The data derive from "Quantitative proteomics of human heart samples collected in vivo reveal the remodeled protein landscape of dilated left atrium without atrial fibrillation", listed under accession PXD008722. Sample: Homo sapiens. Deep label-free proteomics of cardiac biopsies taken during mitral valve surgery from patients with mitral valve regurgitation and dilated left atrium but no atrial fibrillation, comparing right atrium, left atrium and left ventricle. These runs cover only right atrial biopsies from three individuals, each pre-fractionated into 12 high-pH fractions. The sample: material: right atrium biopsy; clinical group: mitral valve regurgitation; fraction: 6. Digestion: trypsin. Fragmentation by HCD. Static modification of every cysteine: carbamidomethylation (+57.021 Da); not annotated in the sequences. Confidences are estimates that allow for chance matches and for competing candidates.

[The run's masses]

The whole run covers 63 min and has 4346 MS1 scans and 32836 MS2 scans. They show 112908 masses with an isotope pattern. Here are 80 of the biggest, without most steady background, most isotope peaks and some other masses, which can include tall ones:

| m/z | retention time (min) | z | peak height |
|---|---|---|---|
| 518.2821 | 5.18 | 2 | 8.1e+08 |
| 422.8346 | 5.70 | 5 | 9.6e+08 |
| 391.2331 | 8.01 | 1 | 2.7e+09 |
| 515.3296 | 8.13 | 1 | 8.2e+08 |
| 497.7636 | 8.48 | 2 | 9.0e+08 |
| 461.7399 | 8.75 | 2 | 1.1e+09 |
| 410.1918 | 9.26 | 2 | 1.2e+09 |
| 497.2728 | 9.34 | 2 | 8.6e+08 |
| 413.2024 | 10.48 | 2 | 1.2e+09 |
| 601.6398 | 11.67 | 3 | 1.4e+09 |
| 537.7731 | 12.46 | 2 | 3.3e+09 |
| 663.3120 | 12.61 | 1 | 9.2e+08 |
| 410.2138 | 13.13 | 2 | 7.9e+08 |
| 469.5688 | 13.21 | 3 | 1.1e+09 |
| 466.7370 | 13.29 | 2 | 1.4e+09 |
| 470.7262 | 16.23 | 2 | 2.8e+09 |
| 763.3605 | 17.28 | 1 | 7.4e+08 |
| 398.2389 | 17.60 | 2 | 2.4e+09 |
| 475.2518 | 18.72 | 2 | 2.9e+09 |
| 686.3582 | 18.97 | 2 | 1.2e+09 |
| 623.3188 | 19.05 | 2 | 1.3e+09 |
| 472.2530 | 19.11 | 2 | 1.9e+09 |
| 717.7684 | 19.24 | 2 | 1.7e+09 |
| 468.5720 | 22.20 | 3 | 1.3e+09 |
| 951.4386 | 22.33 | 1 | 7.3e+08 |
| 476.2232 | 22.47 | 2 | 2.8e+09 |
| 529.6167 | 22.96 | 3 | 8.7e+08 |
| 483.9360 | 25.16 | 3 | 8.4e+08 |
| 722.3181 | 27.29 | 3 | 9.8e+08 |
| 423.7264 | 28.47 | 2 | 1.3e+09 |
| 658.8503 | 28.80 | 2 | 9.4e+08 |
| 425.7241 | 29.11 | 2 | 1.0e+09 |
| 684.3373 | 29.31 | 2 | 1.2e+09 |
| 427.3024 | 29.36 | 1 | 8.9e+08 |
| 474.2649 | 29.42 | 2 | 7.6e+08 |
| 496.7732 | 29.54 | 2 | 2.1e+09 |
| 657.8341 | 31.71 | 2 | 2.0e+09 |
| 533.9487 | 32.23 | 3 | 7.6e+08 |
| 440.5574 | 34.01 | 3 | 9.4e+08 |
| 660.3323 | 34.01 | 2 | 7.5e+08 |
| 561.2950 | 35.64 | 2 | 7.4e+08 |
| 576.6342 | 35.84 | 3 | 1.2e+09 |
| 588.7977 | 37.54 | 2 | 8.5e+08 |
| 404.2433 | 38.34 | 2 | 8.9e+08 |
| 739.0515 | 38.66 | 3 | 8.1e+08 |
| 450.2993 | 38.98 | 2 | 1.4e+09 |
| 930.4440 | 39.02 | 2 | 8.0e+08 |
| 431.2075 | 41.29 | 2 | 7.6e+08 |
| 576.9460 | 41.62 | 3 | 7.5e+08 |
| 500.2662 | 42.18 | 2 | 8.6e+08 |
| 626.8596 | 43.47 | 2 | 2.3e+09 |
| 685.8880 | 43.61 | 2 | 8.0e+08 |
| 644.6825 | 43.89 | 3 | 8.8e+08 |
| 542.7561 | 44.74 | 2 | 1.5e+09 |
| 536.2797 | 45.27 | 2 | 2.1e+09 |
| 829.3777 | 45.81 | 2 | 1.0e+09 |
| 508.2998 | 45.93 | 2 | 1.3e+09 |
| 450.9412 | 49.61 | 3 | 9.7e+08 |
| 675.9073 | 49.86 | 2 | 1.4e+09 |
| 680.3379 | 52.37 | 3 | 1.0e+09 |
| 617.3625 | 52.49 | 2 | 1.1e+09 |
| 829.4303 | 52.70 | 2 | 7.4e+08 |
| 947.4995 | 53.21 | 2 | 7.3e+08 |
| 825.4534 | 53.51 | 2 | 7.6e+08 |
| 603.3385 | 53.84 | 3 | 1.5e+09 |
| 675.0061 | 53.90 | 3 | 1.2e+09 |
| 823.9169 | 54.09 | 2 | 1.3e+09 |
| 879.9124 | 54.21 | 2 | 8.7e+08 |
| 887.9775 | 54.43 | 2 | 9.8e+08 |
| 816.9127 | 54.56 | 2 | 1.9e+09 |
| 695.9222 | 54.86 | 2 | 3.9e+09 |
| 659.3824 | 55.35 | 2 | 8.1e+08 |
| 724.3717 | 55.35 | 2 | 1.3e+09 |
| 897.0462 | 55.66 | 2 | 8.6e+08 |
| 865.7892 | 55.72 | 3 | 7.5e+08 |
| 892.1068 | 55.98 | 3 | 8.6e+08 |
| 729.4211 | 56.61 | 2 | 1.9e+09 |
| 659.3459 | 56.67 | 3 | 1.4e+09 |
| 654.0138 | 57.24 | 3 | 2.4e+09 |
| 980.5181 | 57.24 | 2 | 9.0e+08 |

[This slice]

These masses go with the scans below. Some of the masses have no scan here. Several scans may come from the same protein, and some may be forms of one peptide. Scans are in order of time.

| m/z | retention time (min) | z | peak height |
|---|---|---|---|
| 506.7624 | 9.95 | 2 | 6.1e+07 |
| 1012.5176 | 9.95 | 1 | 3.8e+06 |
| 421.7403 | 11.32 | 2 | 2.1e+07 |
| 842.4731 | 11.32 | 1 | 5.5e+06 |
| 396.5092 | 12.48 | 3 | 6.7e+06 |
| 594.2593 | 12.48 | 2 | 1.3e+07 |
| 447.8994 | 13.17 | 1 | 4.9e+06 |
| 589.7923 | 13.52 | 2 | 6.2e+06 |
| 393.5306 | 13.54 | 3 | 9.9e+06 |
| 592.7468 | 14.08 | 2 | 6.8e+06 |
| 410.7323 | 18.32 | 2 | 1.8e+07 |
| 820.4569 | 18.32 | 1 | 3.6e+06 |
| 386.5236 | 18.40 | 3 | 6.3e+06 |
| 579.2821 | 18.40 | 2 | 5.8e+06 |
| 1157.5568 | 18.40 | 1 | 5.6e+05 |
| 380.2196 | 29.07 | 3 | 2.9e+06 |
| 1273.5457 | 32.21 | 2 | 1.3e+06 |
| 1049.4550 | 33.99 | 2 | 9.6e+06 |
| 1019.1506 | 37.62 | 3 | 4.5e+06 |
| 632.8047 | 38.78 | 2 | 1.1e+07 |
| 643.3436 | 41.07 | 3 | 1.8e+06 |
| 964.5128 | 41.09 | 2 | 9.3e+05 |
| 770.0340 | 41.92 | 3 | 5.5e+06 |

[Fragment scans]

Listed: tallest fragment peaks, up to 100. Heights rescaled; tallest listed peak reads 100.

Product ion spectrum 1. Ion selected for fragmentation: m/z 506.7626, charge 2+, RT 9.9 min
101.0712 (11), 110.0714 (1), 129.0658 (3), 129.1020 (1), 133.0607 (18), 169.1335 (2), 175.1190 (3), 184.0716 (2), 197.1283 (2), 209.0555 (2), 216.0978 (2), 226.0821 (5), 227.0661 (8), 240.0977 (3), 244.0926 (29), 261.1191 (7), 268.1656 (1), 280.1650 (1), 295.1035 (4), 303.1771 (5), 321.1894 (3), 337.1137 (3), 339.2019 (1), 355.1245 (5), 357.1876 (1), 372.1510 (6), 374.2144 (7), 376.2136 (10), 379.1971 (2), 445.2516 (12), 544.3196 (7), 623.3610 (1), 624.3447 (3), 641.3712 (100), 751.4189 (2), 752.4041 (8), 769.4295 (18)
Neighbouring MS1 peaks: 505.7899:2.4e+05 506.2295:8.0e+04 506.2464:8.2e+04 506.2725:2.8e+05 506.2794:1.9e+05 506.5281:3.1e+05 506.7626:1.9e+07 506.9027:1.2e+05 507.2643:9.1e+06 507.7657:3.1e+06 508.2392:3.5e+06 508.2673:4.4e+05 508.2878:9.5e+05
Fragment matches: 175.1190: y1 +R, 303.1771: y3 +GA, 374.2144: y4 +A, 445.2516: y5 +A, 544.3196: y6 +V, 641.3712: y7 +P, 321.1894: y7++, 769.4295: y8 +Q, 244.0926: b2 +DQ, 372.1510: b3 +Q, 357.1876: y4-NH3, 624.3447: y7-NH3, 752.4041: y8-NH3, 226.0821: b2-H2O, 227.0661: b2-NH3, 355.1245: b3-NH3, 216.0978: a2, 129.0658: int(AG), 169.1335: int(PV-CO), 197.1283: int(PV), 268.1656: int(PVA), 339.2019: int(PVAA), 101.0712: imm. Q
Likeliest peptide: DQQPVAAGAR
Match probability: 99%
Protein: Obscurin (OBSCN, Q5VST9)

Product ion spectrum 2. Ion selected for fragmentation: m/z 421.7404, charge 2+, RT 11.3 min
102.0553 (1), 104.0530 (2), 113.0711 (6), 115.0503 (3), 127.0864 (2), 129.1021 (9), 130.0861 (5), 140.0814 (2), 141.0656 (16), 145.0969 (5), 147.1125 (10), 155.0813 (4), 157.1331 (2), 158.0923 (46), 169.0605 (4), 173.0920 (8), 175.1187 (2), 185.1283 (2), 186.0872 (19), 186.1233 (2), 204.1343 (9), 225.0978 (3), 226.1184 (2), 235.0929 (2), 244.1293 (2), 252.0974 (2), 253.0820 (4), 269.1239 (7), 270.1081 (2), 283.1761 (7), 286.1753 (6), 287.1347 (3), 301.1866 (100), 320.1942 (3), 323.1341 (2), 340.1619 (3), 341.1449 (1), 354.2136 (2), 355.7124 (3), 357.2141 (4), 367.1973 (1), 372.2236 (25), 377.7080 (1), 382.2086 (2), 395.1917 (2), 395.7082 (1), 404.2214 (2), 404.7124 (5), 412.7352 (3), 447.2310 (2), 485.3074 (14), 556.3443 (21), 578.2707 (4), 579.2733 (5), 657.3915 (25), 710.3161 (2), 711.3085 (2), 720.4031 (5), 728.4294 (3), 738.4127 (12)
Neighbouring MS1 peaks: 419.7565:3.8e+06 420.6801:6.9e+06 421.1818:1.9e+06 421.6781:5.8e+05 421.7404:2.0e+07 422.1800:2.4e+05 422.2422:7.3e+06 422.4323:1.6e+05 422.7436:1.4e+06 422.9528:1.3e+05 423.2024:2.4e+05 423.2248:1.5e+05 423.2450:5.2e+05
Fragment matches: 147.1125: y1 +K, 204.1343: y2 +G, 301.1866: y3 +P, 372.2236: y4 +A, 485.3074: y5 +L, 556.3443: y6 +A, 657.3915: y7 +T, 728.4294: y8 +A, 186.0872: b2 +NA, 287.1347: b3 +T, 129.1021: y1-H2O, 130.0861: y1-NH3, 186.1233: y2-H2O, 283.1761: y3-H2O, 354.2136: y4-H2O, 320.1942: y7-H2O++, 355.7124: y8-H2O++, 169.0605: b2-NH3, 269.1239: b3-H2O, 270.1081: b3-NH3, 340.1619: b4-H2O, 341.1449: b4-NH3, 158.0923: a2, 412.7352: parent-H2O++, 127.0864: int(PG-CO), 145.0969: int(AT-CO), 155.0813: int(PG), 157.1331: int(AL-CO), 173.0920: int(AT), 185.1283: int(AL), 226.1184: int(APG), 244.1293: int(ATA), 286.1753: int(TAL), 357.2141: int(ATAL)
Likeliest peptide: NATALAPGK
Match probability: 99%
Protein: Obscurin (OBSCN, Q5VST9)

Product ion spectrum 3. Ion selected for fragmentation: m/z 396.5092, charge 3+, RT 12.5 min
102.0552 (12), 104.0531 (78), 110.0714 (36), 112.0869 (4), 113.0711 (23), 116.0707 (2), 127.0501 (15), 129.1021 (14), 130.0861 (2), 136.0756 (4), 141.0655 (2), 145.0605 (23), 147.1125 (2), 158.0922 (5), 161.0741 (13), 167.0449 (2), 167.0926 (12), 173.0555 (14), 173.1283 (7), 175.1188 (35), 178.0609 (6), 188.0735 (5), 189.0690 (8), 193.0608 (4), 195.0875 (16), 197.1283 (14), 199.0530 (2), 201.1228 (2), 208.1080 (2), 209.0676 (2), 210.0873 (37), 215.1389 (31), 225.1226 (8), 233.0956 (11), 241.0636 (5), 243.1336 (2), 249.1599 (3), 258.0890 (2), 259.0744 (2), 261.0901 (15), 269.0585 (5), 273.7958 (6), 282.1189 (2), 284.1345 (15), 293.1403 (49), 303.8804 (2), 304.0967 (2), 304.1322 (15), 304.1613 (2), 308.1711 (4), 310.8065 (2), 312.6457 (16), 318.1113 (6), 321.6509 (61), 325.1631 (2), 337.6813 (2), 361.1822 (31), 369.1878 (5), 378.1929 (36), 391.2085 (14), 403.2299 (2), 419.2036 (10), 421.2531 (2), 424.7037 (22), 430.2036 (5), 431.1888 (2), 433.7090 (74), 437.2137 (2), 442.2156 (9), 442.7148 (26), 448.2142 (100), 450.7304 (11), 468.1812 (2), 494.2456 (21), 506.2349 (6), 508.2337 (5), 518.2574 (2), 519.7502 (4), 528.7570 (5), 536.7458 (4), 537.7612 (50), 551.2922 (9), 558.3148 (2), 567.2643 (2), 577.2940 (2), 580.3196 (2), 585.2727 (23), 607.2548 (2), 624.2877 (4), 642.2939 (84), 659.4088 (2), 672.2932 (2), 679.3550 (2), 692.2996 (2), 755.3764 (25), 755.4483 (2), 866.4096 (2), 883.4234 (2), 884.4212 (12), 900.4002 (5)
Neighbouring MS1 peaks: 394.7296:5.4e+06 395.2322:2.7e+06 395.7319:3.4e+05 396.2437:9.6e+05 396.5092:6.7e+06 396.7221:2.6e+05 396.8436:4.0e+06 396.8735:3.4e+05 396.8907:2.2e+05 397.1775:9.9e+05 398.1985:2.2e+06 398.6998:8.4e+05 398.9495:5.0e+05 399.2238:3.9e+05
Fragment matches: 175.1188: y1 +R, 304.1613: y2 +E, 361.1822: y3 +G, 448.2142: y4 +S, 585.2727: y5 +H, 293.1403: y5++, 642.2939: y6 +G, 321.6509: y6++, 755.3764: y7 +L, 378.1929: y7++, 884.4212: y8 +E, 442.7148: y8++, 508.2337: y9++ +M, 536.7458: y10++ +G, 173.0555: b2 +DG, 304.0967: b3 +M, 158.0922: y1-NH3, 430.2036: y4-H2O, 431.1888: y4-NH3, 567.2643: y5-H2O, 284.1345: y5-H2O++, 624.2877: y6-H2O, 312.6457: y6-H2O++, 369.1878: y7-H2O++, 866.4096: y8-H2O, 433.7090: y8-H2O++, 145.0605: a2, 161.0741: int(GM-CO), 167.0926: int(GH-CO), 189.0690: int(GM), 195.0875: int(GH), 215.1389: int(EL-CO), 225.1226: int(EL-H2O), 233.0956: int(ME-CO), 243.1336: int(EL), 261.0901: int(ME), 282.1189: int(GHS), 308.1711: int(LGH), 318.1113: int(GME), 437.2137: int(ELGH), 102.0552: imm. E, 104.0531: imm. M, 110.0714: imm. H, 112.0869: imm. R-NH3
Likeliest peptide: DGMELGHSGER
Match probability: 99%
Protein: Obscurin (OBSCN, Q5VST9)

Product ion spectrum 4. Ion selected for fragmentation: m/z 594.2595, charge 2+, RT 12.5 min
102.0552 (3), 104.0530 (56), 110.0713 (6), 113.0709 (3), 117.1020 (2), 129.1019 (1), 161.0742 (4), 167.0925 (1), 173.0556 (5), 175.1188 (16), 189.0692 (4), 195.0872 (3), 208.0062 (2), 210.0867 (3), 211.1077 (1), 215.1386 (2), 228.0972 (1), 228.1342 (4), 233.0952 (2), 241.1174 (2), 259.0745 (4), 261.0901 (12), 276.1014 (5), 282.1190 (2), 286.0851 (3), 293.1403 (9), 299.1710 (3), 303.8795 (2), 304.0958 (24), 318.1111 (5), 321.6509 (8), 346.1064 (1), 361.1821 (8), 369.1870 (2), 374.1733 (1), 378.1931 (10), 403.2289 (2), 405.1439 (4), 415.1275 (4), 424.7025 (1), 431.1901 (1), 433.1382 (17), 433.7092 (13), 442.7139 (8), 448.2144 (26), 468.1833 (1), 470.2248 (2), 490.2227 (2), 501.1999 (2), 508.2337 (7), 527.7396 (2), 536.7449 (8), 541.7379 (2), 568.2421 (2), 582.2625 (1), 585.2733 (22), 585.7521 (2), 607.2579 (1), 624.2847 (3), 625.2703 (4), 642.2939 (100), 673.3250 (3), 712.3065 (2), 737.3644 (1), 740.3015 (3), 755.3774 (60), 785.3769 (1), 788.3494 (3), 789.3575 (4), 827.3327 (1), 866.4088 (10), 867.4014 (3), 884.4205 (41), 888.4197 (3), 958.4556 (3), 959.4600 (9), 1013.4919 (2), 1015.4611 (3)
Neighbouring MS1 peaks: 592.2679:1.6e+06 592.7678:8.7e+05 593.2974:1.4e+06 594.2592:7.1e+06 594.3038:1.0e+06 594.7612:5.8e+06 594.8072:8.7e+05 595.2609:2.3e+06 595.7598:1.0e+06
Same neutral mass as scan 3, in a different charge state and at about the same time. The peaks in common include that scan's y6, y6++, y7, y7++, y8, y8++, y9++ and y10++.
Fragment matches: 175.1188: y1 +R, 361.1821: y3 +GE, 448.2144: y4 +S, 585.2733: y5 +H, 293.1403: y5++, 642.2939: y6 +G, 321.6509: y6++, 755.3774: y7 +L, 378.1931: y7++, 884.4205: y8 +E, 442.7139: y8++, 1015.4611: y9 +M, 508.2337: y9++, 536.7449: y10++ +G, 173.0556: b2 +DG, 304.0958: b3 +M, 433.1382: b4 +E, 740.3015: b7 +LGH, 827.3327: b8 +S, 431.1901: y4-NH3, 568.2421: y5-NH3, 624.2847: y6-H2O, 625.2703: y6-NH3, 737.3644: y7-H2O, 369.1870: y7-H2O++, 866.4088: y8-H2O, 867.4014: y8-NH3, 433.7092: y8-H2O++, 527.7396: y10-H2O++, 286.0851: b3-H2O, 415.1275: b4-H2O, 276.1014: a3, 405.1439: a4, 712.3065: a7, 161.0742: int(GM-CO), 167.0925: int(GH-CO), 189.0692: int(GM), 195.0872: int(GH), 233.0952: int(ME-CO), 261.0901: int(ME), 282.1190: int(GHS), 318.1111: int(GME), 374.1733: int(MEL), 102.0552: imm. E, 104.0530: imm. M, 110.0713: imm. H
Likeliest peptide: DGMELGHSGER
Match probability: 99%
Protein: Obscurin (OBSCN, Q5VST9)

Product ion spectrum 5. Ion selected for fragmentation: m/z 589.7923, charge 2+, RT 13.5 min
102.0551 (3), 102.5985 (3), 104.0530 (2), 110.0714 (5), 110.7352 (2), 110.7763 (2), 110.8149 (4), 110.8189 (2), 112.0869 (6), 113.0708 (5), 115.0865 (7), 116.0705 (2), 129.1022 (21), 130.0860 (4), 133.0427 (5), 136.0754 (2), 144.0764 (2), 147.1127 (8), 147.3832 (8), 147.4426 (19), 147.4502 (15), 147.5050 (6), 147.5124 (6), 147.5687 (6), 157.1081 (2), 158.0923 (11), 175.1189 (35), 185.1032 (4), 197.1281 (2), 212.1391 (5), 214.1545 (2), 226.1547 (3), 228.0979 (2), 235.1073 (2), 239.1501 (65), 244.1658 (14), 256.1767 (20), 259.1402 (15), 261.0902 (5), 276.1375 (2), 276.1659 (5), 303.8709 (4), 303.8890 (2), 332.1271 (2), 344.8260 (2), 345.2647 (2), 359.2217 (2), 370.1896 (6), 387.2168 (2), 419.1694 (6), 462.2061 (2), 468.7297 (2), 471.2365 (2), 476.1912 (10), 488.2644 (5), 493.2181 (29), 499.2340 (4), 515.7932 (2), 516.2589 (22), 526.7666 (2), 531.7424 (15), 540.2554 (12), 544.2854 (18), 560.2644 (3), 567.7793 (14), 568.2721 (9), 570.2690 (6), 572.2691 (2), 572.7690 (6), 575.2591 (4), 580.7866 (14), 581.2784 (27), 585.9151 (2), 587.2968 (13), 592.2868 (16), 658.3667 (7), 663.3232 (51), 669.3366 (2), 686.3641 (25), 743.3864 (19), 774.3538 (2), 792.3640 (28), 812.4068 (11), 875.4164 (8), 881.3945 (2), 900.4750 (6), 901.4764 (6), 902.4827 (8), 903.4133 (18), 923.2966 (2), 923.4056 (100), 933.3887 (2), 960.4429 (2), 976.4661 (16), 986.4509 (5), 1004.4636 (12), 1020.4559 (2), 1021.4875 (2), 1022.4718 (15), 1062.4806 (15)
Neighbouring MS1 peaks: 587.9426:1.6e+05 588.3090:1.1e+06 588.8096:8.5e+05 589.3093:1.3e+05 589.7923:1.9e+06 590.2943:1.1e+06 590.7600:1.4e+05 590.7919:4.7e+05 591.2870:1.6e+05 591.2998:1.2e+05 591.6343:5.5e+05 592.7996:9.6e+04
Fragment matches: 175.1189: y1 +R, 276.1659: y2 +T, 493.2181: y4 +GC, 592.2868: y5 +V, 663.3232: y6 +A, 792.3640: y7 +E, 923.4056: y8 +M, 462.2061: y8++, 540.2554: y9++ +R, 256.1767: b2 +VR, 387.2168: b3 +M, 516.2589: b4 +E, 587.2968: b5 +A, 686.3641: b6 +V, 743.3864: b7 +G, 903.4133: b8 +C, 1004.4636: b9 +T, 157.1081: y1-H2O, 158.0923: y1-NH3, 259.1402: y2-NH3, 419.1694: y3-NH3, 476.1912: y4-NH3, 575.2591: y5-NH3, 774.3538: y7-H2O, 1062.4806: y9-NH3, 531.7424: y9-NH3++, 239.1501: b2-NH3, 370.1896: b3-NH3, 499.2340: b4-NH3, 570.2690: b5-NH3, 669.3366: b6-NH3, 986.4509: b9-H2O, 359.2217: a3, 488.2644: a4, 658.3667: a6, 875.4164: a8, 976.4661: a9, 580.7866: parent-H2O++, 581.2784: parent-NH3++, 261.0902: int(ME), 332.1271: int(MEA), 102.0551: imm. E, 104.0530: imm. M, 112.0869: imm. R-NH3, 133.0427: imm. C(cam)
Likeliest peptide: VRMEAVGCTR
Match probability: 99%
Protein: Obscurin (OBSCN, Q5VST9)

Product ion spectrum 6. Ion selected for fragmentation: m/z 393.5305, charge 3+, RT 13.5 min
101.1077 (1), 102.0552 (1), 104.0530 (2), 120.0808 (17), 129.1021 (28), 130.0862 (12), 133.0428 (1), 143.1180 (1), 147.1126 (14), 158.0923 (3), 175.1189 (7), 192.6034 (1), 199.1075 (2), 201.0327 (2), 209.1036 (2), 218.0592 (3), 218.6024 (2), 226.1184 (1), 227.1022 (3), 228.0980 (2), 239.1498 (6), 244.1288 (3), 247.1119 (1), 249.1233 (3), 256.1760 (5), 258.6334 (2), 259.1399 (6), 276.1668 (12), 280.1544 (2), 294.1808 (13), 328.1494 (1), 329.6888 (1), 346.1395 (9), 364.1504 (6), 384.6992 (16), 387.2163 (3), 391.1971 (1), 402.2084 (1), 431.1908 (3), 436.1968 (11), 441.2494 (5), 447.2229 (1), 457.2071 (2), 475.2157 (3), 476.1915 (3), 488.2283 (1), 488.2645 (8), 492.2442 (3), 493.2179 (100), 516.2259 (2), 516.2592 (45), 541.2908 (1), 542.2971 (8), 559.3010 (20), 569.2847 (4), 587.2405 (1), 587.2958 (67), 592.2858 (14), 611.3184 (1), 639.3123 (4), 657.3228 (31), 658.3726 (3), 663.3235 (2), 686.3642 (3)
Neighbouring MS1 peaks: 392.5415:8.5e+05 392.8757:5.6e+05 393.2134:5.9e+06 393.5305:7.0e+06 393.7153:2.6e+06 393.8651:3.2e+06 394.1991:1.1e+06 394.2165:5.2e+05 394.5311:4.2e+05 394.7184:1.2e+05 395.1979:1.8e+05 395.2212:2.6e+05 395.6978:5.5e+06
The same neutral mass as scan 5, in a different charge state and at about the same time. Shared peaks include that scan's b4, b5, b6, y1, y2, y4, y5 and y6.
Fragment matches: 175.1189: y1 +R, 276.1668: y2 +T, 436.1968: y3 +C, 218.6024: y3++, 493.2179: y4 +G, 247.1119: y4++, 592.2858: y5 +V, 663.3235: y6 +A, 256.1760: b2 +VR, 387.2163: b3 +M, 516.2592: b4 +E, 258.6334: b4++, 587.2958: b5 +A, 686.3642: b6 +V, 158.0923: y1-NH3, 259.1399: y2-NH3, 476.1915: y4-NH3, 239.1498: b2-NH3, 120.0808: b2-NH3++, 569.2847: b5-H2O, 488.2645: a4, 559.3010: a5, 658.3726: a6, 218.0592: int(GC), 488.2283: int(RMEA), 102.0552: imm. E, 104.0530: imm. M, 133.0428: imm. C(cam)
Likeliest peptide: VRMEAVGCTR
Match probability: 99%
Protein: Obscurin (OBSCN, Q5VST9)

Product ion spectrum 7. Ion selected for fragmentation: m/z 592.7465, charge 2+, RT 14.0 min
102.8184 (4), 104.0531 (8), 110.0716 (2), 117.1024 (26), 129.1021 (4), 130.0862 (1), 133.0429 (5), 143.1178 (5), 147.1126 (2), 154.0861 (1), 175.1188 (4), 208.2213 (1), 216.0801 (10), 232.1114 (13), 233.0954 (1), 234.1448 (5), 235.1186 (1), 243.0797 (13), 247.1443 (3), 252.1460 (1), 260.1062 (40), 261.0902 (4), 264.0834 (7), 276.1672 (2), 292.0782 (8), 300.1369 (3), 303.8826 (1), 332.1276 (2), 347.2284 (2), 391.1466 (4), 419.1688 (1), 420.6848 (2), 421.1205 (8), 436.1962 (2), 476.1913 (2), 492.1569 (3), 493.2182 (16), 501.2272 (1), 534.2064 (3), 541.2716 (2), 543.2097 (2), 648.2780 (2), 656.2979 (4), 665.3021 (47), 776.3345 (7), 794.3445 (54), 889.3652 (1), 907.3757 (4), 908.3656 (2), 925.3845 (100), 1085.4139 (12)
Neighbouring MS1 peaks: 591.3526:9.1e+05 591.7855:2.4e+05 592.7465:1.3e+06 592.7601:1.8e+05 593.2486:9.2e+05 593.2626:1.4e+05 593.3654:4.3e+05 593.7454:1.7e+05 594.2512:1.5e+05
Fragment matches: 175.1188: y1 +R, 276.1672: y2 +T, 436.1962: y3 +C, 493.2182: y4 +G, 665.3021: y6 +AT, 794.3445: y7 +E, 925.3845: y8 +M, 1085.4139: y9 +C, 543.2097: y9++, 260.1062: b2 +VC, 391.1466: b3 +M, 419.1688: y3-NH3, 476.1913: y4-NH3, 648.2780: y6-NH3, 776.3345: y7-H2O, 907.3757: y8-H2O, 908.3656: y8-NH3, 534.2064: y9-H2O++, 232.1114: a2, 233.0954: int(ME-CO), 243.0797: int(ME-H2O), 261.0902: int(ME), 264.0834: int(CM-CO), 292.0782: int(CM), 332.1276: int(MEA), 421.1205: int(CME), 492.1569: int(CMEA), 104.0531: imm. M, 133.0429: imm. C(cam)
Likeliest peptide: VCMEATGCTR
Match probability: 99%
Protein: Obscurin (OBSCN, Q5VST9)

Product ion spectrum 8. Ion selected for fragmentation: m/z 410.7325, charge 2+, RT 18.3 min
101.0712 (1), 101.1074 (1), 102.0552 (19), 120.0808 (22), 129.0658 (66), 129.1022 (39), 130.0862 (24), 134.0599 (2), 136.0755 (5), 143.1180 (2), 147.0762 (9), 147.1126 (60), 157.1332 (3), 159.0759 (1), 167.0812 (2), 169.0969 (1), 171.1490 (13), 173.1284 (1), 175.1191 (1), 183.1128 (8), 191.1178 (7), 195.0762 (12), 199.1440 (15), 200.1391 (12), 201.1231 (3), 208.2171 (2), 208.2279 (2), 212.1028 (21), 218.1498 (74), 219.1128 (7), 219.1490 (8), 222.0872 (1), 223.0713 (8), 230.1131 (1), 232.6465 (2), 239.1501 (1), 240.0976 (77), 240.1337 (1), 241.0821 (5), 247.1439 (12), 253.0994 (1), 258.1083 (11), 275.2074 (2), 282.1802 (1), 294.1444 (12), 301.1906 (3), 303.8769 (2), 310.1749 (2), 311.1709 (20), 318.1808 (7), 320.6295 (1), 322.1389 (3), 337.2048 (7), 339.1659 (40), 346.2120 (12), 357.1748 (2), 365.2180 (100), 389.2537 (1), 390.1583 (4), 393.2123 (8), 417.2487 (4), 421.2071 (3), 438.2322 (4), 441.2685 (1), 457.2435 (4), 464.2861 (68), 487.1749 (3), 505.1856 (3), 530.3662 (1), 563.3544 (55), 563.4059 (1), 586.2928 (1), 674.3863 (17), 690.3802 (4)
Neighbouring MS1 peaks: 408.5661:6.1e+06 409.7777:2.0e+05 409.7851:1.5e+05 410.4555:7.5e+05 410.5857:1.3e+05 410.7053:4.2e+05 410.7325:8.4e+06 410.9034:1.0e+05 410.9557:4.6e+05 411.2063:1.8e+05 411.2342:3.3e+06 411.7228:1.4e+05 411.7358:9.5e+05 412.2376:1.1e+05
Fragment matches: 147.1126: y1 +K, 218.1498: y2 +A, 365.2180: y3 +F, 464.2861: y4 +V, 232.6465: y4++, 563.3544: y5 +V, 282.1802: y5++, 346.2120: y6++ +Q, 258.1083: b2 +EQ, 357.1748: b3 +V, 129.1022: y1-H2O, 130.0862: y1-NH3, 200.1391: y2-H2O, 201.1231: y2-NH3, 674.3863: y6-NH3, 240.0976: b2-H2O, 241.0821: b2-NH3, 339.1659: b3-H2O, 438.2322: b4-H2O, 102.0552: a1, 230.1131: a2, 171.1490: int(VV-CO), 191.1178: int(FA-CO), 199.1440: int(VV), 219.1128: int(FA), 219.1490: int(VF-CO), 247.1439: int(VF), 318.1808: int(VFA), 417.2487: int(VVFA), 101.0712: imm. Q, 101.1074: imm. K, 120.0808: imm. F
Likeliest peptide: EQVVFAK
Match probability: 99%
Protein: a variant or close relative of Obscurin (OBSCN, Q5VST9)

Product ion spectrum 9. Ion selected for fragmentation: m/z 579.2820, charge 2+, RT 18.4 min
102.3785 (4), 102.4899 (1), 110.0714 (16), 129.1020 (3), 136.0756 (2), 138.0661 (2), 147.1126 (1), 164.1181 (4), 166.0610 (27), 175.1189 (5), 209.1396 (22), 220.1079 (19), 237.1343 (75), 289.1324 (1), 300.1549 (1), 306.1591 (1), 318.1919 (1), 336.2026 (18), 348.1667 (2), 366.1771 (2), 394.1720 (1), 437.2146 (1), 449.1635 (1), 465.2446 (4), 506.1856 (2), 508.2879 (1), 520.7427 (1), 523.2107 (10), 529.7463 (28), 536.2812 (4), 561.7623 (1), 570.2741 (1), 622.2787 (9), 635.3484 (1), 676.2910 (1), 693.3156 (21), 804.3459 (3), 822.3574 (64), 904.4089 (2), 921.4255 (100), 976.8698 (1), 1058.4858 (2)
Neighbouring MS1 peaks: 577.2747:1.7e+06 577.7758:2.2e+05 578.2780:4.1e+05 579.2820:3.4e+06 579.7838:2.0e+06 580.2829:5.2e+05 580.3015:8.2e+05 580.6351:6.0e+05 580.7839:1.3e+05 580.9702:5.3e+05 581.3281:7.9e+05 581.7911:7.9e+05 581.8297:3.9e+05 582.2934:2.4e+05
Fragment matches: 175.1189: y1 +R, 306.1591: y2 +M, 523.2107: y4 +GC, 622.2787: y5 +V, 693.3156: y6 +A, 822.3574: y7 +E, 921.4255: y8 +V, 1058.4858: y9 +H, 529.7463: y9++, 237.1343: b2 +VH, 336.2026: b3 +V, 465.2446: b4 +E, 536.2812: b5 +A, 635.3484: b6 +V, 289.1324: y2-NH3, 449.1635: y3-NH3, 506.1856: y4-NH3, 676.2910: y6-NH3, 804.3459: y7-H2O, 520.7427: y9-H2O++, 318.1919: b3-H2O, 209.1396: a2, 508.2879: a5, 570.2741: parent-H2O++, 300.1549: int(VEA), 348.1667: int(HVE-H2O), 366.1771: int(HVE), 437.2146: int(HVEA), 110.0714: imm. H
Likeliest peptide: VHVEAVGCMR
Match probability: 99%
Protein: a variant or close relative of Obscurin (OBSCN, Q5VST9)

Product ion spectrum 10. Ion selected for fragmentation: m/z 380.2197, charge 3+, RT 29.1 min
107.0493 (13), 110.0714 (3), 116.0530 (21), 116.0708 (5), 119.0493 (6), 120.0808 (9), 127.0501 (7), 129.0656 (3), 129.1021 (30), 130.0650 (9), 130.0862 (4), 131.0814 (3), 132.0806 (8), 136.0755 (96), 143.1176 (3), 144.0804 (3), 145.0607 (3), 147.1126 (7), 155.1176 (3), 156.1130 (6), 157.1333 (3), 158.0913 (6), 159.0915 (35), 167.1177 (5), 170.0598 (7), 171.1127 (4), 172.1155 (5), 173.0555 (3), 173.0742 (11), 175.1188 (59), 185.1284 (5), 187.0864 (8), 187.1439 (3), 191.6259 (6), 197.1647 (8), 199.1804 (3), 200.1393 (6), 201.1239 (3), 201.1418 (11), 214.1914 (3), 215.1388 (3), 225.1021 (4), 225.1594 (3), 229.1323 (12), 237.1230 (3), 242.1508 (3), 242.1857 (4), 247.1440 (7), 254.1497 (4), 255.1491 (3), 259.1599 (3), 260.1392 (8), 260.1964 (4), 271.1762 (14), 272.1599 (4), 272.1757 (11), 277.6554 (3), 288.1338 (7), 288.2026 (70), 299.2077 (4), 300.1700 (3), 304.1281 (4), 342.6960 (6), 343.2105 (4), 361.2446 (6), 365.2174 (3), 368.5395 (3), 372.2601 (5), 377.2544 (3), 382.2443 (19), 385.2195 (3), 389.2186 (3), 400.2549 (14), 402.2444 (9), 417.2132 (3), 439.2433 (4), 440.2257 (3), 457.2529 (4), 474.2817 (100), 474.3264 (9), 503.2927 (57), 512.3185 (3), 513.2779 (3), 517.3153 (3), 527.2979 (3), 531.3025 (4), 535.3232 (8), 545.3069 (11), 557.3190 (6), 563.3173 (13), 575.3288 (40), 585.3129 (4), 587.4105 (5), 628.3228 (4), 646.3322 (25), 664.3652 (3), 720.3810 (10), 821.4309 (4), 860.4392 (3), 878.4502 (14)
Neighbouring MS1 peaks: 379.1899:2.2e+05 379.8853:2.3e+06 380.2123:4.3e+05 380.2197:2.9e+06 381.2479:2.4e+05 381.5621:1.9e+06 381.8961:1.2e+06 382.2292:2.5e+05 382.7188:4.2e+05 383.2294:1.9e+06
Fragment matches: 175.1188: y1 +R, 288.2026: y2 +I, 474.2817: y3 +W, 575.3288: y4 +T, 242.1857: b2 +KL, 299.2077: b3 +G, 400.2549: b4 +T, 563.3173: b5 +Y, 664.3652: b6 +T, 158.0913: y1-NH3, 271.1762: y2-NH3, 457.2529: y3-NH3, 229.1323: y3-NH3++, 557.3190: y4-H2O, 720.3810: y5-H2O, 821.4309: y6-H2O, 878.4502: y7-H2O, 440.2257: y7-NH3++, 225.1594: b2-NH3, 382.2443: b4-H2O, 191.6259: b4-H2O++, 545.3069: b5-H2O, 417.2132: b7-NH3++, 214.1914: a2, 372.2601: a4, 535.3232: a5, 143.1176: int(LG-CO), 171.1127: int(LG), 254.1497: int(LGT-H2O), 260.1392: int(TW-CO), 272.1599: int(LGT), 272.1757: int(WI-CO), 288.1338: int(TW), 300.1700: int(WI), 136.0755: imm. Y, 159.0915: imm. W
Likeliest peptide: KLGTYTWIR picked at isotope +1
Match probability: 99%
Protein: Obscurin (OBSCN, Q5VST9)

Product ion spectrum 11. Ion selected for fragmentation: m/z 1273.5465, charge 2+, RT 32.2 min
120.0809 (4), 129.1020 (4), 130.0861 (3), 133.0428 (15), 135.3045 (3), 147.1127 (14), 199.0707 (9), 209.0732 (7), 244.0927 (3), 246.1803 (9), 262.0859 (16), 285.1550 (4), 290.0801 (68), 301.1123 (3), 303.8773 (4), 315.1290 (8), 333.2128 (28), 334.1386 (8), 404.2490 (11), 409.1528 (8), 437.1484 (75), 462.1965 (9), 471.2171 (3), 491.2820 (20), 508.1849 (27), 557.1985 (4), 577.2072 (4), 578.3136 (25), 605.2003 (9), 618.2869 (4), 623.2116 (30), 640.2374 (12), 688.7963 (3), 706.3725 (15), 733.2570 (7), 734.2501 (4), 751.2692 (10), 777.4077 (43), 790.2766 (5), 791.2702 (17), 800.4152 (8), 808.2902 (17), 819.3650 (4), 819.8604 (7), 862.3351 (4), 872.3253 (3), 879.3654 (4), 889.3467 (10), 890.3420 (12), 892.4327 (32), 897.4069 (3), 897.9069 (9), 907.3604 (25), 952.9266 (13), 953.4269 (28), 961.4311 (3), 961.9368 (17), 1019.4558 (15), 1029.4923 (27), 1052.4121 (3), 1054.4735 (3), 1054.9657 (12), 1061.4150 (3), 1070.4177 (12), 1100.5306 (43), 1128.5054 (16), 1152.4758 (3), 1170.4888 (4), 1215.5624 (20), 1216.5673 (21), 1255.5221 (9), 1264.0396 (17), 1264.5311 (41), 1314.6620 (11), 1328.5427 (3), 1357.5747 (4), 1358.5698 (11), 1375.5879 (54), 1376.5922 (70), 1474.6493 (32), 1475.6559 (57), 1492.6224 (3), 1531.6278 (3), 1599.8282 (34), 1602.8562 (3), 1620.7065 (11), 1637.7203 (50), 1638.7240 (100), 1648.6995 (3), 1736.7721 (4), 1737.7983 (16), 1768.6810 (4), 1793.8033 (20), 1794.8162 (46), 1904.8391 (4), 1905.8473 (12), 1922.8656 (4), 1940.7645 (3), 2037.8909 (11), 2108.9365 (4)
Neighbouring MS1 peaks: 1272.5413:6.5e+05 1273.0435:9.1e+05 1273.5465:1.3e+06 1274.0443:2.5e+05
Fragment matches: 147.1127: y1 +K, 246.1803: y2 +V, 333.2128: y3 +S, 404.2490: y4 +A, 491.2820: y5 +S, 578.3136: y6 +S, 706.3725: y7 +Q, 777.4077: y8 +A, 892.4327: y9 +D, 1029.4923: y10 +H, 1100.5306: y11 +A, 1215.5624: y12 +D, 1375.5879: y13 +C, 1474.6493: y14 +V, 1637.7203: y15 +Y, 819.3650: y15++, 1736.7721: y16 +V, 1793.8033: y17 +G, 897.4069: y17++, 961.4311: y18++ +Q, 1054.4735: y20++ +AD, 290.0801: b2 +CE, 437.1484: b3 +F, 508.1849: b4 +A, 623.2116: b5 +D, 751.2692: b6 +Q, 808.2902: b7 +G, 907.3604: b8 +V, 1070.4177: b9 +Y, 129.1020: y1-H2O, 130.0861: y1-NH3, 1357.5747: y13-H2O, 1358.5698: y13-NH3, 1620.7065: y15-NH3, 1904.8391: y18-NH3, 952.9266: y18-NH3++, 605.2003: b5-H2O, 733.2570: b6-H2O, 734.2501: b6-NH3, 790.2766: b7-H2O, 791.2702: b7-NH3, 889.3467: b8-H2O, 1052.4121: b9-H2O, 133.0428: a1, 262.0859: a2, 409.1528: a3, 879.3654: a8, 244.0927: int(DQ), 285.1550: int(QGV), 301.1123: int(DQG), 315.1290: int(ADQ), 334.1386: int(FAD), 462.1965: int(FADQ), 120.0809: imm. F, 819.8604: y15++ isotope, 890.3420: b8-H2O isotope, 897.9069: y17++ isotope, 953.4269: y18-NH3++ isotope, 961.9368: y18++ isotope, 1216.5673: y12 isotope, 1376.5922: y13 isotope, 1475.6559: y14 isotope, 1638.7240: y15 isotope, 1794.8162: y17 isotope, 1905.8473: y18-NH3 isotope
Likeliest peptide: CEFADQGVYVCDAHDAQSSASVK picked at isotope +2
Match probability: 99%
Protein: Obscurin (OBSCN, Q5VST9)

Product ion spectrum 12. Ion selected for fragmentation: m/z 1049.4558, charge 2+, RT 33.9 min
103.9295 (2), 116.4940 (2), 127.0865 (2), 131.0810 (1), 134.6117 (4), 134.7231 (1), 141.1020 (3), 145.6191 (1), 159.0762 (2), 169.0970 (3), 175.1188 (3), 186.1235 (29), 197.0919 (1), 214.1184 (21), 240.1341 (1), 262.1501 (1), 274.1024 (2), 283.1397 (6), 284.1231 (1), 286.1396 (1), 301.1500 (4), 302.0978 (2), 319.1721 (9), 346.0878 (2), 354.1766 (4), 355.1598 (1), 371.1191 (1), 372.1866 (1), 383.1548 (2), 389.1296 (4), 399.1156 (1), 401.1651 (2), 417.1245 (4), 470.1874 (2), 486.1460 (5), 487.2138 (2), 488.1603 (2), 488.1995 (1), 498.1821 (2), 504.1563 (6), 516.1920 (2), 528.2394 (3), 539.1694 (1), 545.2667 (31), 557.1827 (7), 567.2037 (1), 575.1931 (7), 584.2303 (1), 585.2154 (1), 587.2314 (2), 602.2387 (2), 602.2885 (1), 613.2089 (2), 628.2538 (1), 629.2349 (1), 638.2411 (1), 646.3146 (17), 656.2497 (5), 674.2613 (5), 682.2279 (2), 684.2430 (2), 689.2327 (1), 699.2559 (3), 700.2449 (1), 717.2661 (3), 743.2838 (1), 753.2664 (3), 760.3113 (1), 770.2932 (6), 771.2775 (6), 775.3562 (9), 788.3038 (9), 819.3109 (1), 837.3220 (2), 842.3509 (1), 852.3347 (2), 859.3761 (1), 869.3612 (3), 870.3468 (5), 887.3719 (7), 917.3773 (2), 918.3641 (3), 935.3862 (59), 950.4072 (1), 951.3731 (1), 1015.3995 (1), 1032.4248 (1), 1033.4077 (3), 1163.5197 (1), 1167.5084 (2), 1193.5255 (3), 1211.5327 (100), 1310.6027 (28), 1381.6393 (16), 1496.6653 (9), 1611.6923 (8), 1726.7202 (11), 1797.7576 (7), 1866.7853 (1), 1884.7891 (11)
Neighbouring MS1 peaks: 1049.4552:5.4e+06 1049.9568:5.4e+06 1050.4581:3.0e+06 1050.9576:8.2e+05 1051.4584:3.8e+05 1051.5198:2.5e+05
Fragment matches: 175.1188: y1 +R, 262.1501: y2 +S, 319.1721: y3 +G, 545.2667: y5 +PE, 646.3146: y6 +T, 775.3562: y7 +E, 935.3862: y8 +C, 1211.5327: y10 +YI, 1310.6027: y11 +V, 1381.6393: y12 +A, 1496.6653: y13 +D, 1611.6923: y14 +D, 1726.7202: y15 +D, 1797.7576: y16 +A, 1884.7891: y17 +S, 214.1184: b2 +NV, 301.1500: b3 +S, 372.1866: b4 +A, 487.2138: b5 +D, 602.2387: b6 +D, 717.2661: b7 +D, 788.3038: b8 +A, 887.3719: b9 +V, 1163.5197: b11 +YI, 528.2394: y5-NH3, 917.3773: y8-H2O, 918.3641: y8-NH3, 1193.5255: y10-H2O, 1866.7853: y17-H2O, 197.0919: b2-NH3, 283.1397: b3-H2O, 284.1231: b3-NH3, 354.1766: b4-H2O, 355.1598: b4-NH3, 470.1874: b5-NH3, 584.2303: b6-H2O, 585.2154: b6-NH3, 699.2559: b7-H2O, 700.2449: b7-NH3, 770.2932: b8-H2O, 771.2775: b8-NH3, 869.3612: b9-H2O, 870.3468: b9-NH3, 1032.4248: b10-H2O, 1033.4077: b10-NH3, 186.1235: a2, 760.3113: a8, 859.3761: a9, 131.0810: int(SA-CO), 159.0762: int(SA), 274.1024: int(SAD), 286.1396: int(DAV), 302.0978: int(ADD), 346.0878: int(DDD), 389.1296: int(SADD), 401.1651: int(DDAV), 417.1245: int(ADDD)
Likeliest peptide: NVSADDDAVYICETPEGSR
Match probability: 99%
Protein: Obscurin (OBSCN, Q5VST9)

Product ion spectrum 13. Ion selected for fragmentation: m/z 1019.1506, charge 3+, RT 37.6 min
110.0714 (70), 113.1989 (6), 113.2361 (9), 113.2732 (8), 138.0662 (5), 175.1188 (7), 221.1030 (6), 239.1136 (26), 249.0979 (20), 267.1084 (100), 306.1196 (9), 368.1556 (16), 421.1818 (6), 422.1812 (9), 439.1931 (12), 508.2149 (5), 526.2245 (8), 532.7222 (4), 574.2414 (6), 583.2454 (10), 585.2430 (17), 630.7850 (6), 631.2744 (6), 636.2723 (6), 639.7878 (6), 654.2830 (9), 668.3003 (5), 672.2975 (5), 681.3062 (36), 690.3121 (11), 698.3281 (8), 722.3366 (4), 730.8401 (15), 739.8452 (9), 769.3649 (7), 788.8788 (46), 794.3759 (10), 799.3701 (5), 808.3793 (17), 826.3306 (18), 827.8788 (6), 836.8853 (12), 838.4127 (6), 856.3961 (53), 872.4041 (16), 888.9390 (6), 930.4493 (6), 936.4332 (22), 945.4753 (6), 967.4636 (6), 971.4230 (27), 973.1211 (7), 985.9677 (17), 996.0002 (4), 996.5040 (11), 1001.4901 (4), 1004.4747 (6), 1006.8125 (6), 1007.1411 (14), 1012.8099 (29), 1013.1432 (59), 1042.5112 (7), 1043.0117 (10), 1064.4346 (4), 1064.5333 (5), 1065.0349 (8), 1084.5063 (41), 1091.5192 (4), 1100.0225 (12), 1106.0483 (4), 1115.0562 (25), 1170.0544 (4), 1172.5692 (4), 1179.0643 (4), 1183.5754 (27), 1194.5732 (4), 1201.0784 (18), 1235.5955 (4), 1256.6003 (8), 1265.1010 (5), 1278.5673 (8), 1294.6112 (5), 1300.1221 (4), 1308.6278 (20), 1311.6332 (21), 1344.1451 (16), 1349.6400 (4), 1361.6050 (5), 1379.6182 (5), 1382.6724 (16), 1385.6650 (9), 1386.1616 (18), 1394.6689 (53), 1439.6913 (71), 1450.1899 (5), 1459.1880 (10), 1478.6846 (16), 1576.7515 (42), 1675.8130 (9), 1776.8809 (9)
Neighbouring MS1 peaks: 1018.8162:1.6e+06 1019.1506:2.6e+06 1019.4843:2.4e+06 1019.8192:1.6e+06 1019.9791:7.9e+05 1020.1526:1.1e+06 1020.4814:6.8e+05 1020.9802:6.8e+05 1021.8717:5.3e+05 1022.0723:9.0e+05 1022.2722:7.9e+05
Fragment matches: 175.1188: y1 +R, 422.1812: y3 +SC, 585.2430: y4 +Y, 698.3281: y5 +I, 769.3649: y6 +A, 856.3961: y7 +S, 971.4230: y8 +D, 1084.5063: y9 +L, 1183.5754: y10 +V, 1311.6332: y11 +Q, 1382.6724: y12 +A, 1439.6913: y13 +G, 1576.7515: y14 +H, 788.8788: y14++, 1675.8130: y15 +V, 838.4127: y15++, 1776.8809: y16 +T, 888.9390: y16++, 945.4753: y17++ +L, 996.0002: y18++ +T, 1064.5333: y19++ +H, 1115.0562: y20++ +T, 1172.5692: y21++ +D, 1201.0784: y22++ +G, 1265.1010: y23++ +Q, 1308.6278: y24++ +S, 1344.1451: y25++ +A, 1394.6689: y26++ +T, 1459.1880: y27++ +E, 973.1211: y27+++, 267.1084: b2 +HE, 368.1556: b3 +T, 439.1931: b4 +A, 526.2245: b5 +S, 654.2830: b6 +Q, 826.3306: b8 +GD, 1064.4346: b10 +TH, 532.7222: b10++, 583.2454: b11++ +T, 1278.5673: b12 +L, 639.7878: b12++, 1379.6182: b13 +T, 690.3121: b13++, 1478.6846: b14 +V, 739.8452: b14++, 808.3793: b15++ +H, 836.8853: b16++ +G, 872.4041: b17++ +A, 936.4332: b18++ +Q, 985.9677: b19++ +V, 1042.5112: b20++ +L, 1100.0225: b21++ +D, 1179.0643: b23++ +SA, 1235.5955: b24++ +I, 681.3062: y5-NH3, 1294.6112: y11-NH3, 1106.0483: y20-H2O++, 1256.6003: y23-NH3++, 1300.1221: y24-NH3++, 1385.6650: y26-H2O++, 1386.1616: y26-NH3++, 1450.1899: y27-H2O++, 249.0979: b2-H2O, 421.1818: b4-H2O, 508.2149: b5-H2O, 636.2723: b6-H2O, 574.2414: b11-H2O++, 630.7850: b12-H2O++, 631.2744: b12-NH3++, 1361.6050: b13-H2O, 730.8401: b14-H2O++, 799.3701: b15-H2O++, 827.8788: b16-H2O++, 1091.5192: b21-NH3++, 1170.0544: b23-H2O++, 239.1136: a2, 1012.8099: parent-H2O+++, 1013.1432: parent-NH3+++, 110.0714: imm. H, 996.5040: y18++ isotope, 1043.0117: b20++ isotope, 1065.0349: y19++ isotope
Likeliest peptide: HETASQGDTHTLTVHGAQVLDSAIYSCR picked at isotope +1
Match probability: 99%
Protein: Obscurin (OBSCN, Q5VST9)

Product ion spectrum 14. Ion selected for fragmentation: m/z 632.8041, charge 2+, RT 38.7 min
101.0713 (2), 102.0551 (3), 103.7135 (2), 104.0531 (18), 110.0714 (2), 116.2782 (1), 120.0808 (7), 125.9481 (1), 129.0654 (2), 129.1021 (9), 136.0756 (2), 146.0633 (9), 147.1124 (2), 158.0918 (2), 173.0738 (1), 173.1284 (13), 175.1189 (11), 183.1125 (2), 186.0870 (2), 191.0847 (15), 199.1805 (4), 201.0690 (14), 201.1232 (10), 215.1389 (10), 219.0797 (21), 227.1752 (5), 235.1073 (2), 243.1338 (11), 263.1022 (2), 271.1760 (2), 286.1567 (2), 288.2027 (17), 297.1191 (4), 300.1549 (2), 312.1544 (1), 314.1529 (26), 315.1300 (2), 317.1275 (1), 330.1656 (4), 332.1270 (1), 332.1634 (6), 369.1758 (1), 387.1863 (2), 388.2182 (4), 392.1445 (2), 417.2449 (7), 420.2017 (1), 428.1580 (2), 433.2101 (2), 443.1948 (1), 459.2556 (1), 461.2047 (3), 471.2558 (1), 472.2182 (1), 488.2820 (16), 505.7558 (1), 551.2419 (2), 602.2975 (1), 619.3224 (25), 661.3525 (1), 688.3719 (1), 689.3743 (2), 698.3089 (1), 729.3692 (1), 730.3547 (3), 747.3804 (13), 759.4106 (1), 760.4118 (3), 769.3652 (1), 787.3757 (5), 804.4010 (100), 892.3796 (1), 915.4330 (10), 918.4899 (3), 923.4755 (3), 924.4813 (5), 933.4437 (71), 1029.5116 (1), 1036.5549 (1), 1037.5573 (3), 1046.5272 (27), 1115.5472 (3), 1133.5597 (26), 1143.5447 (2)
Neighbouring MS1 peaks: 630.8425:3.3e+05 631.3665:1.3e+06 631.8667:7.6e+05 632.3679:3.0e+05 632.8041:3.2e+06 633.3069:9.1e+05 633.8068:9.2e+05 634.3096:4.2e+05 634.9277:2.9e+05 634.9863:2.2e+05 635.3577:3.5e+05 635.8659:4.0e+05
Fragment matches: 175.1189: y1 +R, 288.2027: y2 +L, 417.2449: y3 +E, 488.2820: y4 +A, 619.3224: y5 +M, 747.3804: y6 +Q, 804.4010: y7 +G, 933.4437: y8 +E, 1046.5272: y9 +L, 1133.5597: y10 +S, 219.0797: b2 +MS, 332.1634: b3 +L, 461.2047: b4 +E, 158.0918: y1-NH3, 271.1760: y2-NH3, 471.2558: y4-NH3, 602.2975: y5-NH3, 729.3692: y6-H2O, 730.3547: y6-NH3, 787.3757: y7-NH3, 915.4330: y8-H2O, 1115.5472: y10-H2O, 201.0690: b2-H2O, 314.1529: b3-H2O, 443.1948: b4-H2O, 191.0847: a2, 433.2101: a4, 173.1284: int(SL-CO), 183.1125: int(SL-H2O), 186.0870: int(GQ), 201.1232: int(SL), 215.1389: int(LE-CO), 243.1338: int(LE), 297.1191: int(EGQ-H2O), 300.1549: int(LEG), 312.1544: int(SLE-H2O), 315.1300: int(EGQ), 317.1275: int(GQM), 330.1656: int(SLE), 332.1270: int(MAE), 387.1863: int(SLEG), 101.0713: imm. Q, 102.0551: imm. E, 104.0531: imm. M
Likeliest peptide: MSLEGQMAELR
Match probability: 99%
Protein: Obscurin (OBSCN, Q5VST9)

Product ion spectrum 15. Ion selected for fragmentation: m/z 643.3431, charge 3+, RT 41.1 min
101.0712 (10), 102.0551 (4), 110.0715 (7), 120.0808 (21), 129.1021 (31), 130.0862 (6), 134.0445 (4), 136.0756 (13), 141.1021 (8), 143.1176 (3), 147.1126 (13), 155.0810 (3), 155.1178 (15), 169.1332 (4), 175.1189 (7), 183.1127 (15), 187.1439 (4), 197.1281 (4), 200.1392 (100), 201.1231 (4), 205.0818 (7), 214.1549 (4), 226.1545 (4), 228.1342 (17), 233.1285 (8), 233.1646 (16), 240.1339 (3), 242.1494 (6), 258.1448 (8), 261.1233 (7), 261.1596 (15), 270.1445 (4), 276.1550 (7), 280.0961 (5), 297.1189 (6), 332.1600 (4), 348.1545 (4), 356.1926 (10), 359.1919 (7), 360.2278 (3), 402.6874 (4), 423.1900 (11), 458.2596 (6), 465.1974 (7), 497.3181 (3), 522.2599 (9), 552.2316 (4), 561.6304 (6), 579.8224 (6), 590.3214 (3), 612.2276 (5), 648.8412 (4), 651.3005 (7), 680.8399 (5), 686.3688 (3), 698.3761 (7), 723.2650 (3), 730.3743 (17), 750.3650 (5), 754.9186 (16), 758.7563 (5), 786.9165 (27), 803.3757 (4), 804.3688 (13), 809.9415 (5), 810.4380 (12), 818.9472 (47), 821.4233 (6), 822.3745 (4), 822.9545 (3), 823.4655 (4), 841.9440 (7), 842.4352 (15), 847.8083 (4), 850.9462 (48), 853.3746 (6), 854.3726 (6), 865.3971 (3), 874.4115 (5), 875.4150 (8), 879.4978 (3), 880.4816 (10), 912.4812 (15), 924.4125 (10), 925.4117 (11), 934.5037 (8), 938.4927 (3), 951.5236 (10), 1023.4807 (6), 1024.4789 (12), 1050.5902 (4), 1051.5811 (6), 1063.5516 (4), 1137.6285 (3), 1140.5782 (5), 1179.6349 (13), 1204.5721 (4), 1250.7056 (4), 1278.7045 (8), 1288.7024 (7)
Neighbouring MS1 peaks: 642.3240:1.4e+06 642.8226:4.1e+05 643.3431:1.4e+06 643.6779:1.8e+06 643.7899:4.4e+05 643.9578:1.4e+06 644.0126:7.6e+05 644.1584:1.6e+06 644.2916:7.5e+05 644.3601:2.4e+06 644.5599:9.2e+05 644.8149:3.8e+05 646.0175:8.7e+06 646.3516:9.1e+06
Fragment matches: 147.1126: y1 +K, 276.1550: y2 +E, 423.1900: y3 +M[+15.9949], 522.2599: y4 +V, 651.3005: y5 +E, 750.3650: y6 +V, 865.3971: y7 +D, 1204.5721: y10 +PLE, 680.8399: y11++ +R, 730.3743: y12++ +V, 786.9165: y13++ +I, 850.9462: y14++ +Q, 228.1342: b2 +NI, 356.1926: b3 +Q, 129.1021: y1-H2O, 130.0862: y1-NH3, 258.1448: y2-H2O, 359.1919: y3-CH4SO, 458.2596: y4-CH4SO, 686.3688: y6-CH4SO, 1140.5782: y10-CH4SO, 648.8412: y11-CH4SO++, 698.3761: y12-CH4SO++, 754.9186: y13-CH4SO++, 818.9472: y14-CH4SO++, 841.9440: y14-H2O++, 842.4352: y14-NH3++, 200.1392: a2, 497.3181: int(QIVR), 101.0712: imm. Q, 102.0551: imm. E
Likeliest peptide: NIQIVRPLEDVEVM[+15.9949]EK
Match probability: 99%
Protein: a variant or close relative of Obscurin (OBSCN, Q5VST9)

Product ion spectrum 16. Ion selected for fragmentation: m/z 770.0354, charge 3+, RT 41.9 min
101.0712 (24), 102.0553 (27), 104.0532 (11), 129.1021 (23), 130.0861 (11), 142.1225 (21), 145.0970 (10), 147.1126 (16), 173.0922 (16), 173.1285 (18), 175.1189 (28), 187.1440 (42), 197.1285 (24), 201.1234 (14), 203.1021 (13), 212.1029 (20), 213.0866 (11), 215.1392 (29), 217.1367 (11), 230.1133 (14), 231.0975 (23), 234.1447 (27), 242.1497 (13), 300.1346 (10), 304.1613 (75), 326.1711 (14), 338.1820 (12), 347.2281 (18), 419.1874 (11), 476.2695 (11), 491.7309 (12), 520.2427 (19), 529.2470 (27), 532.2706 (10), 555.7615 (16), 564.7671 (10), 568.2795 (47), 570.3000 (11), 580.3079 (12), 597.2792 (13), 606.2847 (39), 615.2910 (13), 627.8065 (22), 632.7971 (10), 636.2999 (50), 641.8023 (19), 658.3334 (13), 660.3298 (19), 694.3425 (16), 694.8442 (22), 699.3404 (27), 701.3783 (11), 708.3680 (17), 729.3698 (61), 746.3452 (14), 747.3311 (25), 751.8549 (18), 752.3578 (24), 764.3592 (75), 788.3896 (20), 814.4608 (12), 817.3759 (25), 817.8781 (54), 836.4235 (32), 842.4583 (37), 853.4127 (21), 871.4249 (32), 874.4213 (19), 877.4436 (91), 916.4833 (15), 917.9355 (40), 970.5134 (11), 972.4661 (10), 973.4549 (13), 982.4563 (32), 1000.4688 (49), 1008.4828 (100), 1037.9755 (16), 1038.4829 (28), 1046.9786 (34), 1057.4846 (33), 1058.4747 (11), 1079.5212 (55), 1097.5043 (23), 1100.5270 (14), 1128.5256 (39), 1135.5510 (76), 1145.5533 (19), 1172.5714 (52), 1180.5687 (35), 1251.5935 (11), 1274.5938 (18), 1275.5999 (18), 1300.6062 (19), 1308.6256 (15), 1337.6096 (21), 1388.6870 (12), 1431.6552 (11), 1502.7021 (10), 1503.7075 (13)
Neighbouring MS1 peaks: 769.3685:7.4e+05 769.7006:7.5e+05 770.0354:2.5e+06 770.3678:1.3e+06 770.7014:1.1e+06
Fragment matches: 147.1126: y1 +K, 234.1447: y2 +S, 347.2281: y3 +L, 476.2695: y4 +E, 636.2999: y5 +C, 764.3592: y6 +Q, 877.4436: y7 +L, 1008.4828: y8 +M, 1079.5212: y9 +A, 1180.5687: y10 +T, 1251.5935: y11 +A, 1308.6256: y12 +G, 570.3000: b5, 699.3404: b6 +E, 871.4249: b8 +AT, 1000.4688: b9 +E, 1057.4846: b10 +G, 529.2470: b10++, 1128.5256: b11 +A, 564.7671: b11++, 615.2910: b12++ +T, 1300.6062: b13 +A, 1431.6552: b14 +M, 1037.9755: b19++, 129.1021: y1-H2O, 130.0861: y1-NH3, 746.3452: y6-H2O, 747.3311: y6-NH3, 853.4127: b8-H2O, 982.4563: b9-H2O, 491.7309: b9-H2O++, 520.2427: b10-H2O++, 555.7615: b11-H2O++, 606.2847: b12-H2O++, 641.8023: b13-H2O++, 972.4661: a9, 1100.5270: a11, 145.0970: int(AT-CO), 173.0922: int(AT), 173.1285: int(LS-CO), 201.1234: int(LS), 203.1021: int(TE-CO), 212.1029: int(GAT-H2O), 213.0866: int(TE-H2O), 230.1133: int(GAT), 231.0975: int(TE), 242.1497: int(LQ), 101.0712: imm. Q, 102.0553: imm. E, 104.0532: imm. M, 1038.4829: b19++ isotope
Likeliest peptide: GLRNEEATEGATAMLQCELSK
Match probability: 99%
Protein: a variant or close relative of Obscurin (OBSCN, Q5VST9)

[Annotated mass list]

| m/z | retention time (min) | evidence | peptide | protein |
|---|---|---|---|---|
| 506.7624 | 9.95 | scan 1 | DQQPVAAGAR | OBSCN |
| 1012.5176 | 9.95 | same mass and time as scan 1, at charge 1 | DQQPVAAGAR | OBSCN |
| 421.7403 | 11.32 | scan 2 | NATALAPGK | OBSCN |
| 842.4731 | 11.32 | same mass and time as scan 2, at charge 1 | NATALAPGK | OBSCN |
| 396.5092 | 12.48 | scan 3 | DGMELGHSGER | OBSCN |
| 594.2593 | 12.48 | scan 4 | DGMELGHSGER | OBSCN |
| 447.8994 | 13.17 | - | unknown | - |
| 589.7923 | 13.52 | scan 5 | VRMEAVGCTR | OBSCN |
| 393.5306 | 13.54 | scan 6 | VRMEAVGCTR | OBSCN |
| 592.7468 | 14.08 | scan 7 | VCMEATGCTR | OBSCN |
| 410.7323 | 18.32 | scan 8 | EQVVFAK | a variant or close relative of OBSCN |
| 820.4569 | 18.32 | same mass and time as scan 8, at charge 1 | EQVVFAK | a variant or close relative of OBSCN |
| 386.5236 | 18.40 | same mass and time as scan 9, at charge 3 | VHVEAVGCMR | a variant or close relative of OBSCN |
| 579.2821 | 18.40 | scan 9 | VHVEAVGCMR | a variant or close relative of OBSCN |
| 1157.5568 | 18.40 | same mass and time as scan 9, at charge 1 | VHVEAVGCMR | a variant or close relative of OBSCN |
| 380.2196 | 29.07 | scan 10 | KLGTYTWIR picked at isotope +1 | OBSCN |
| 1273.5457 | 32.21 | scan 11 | CEFADQGVYVCDAHDAQSSASVK picked at isotope +2 | OBSCN |
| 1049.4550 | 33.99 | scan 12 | NVSADDDAVYICETPEGSR | OBSCN |
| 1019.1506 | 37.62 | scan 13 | HETASQGDTHTLTVHGAQVLDSAIYSCR picked at isotope +1 | OBSCN |
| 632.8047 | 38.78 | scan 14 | MSLEGQMAELR | OBSCN |
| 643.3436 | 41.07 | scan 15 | NIQIVRPLEDVEVM[+15.9949]EK | a variant or close relative of OBSCN |
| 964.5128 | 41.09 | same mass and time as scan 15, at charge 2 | NIQIVRPLEDVEVM[+15.9949]EK | a variant or close relative of OBSCN |
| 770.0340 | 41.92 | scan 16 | GLRNEEATEGATAMLQCELSK | a variant or close relative of OBSCN |

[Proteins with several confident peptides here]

- Scans 1, 2, 3, 4, 5, 6, 7, 8, 9, 10, 11, 12, 13, 14, 15 and 16: 14 peptides of Obscurin (OBSCN, Q5VST9) or of its close relatives.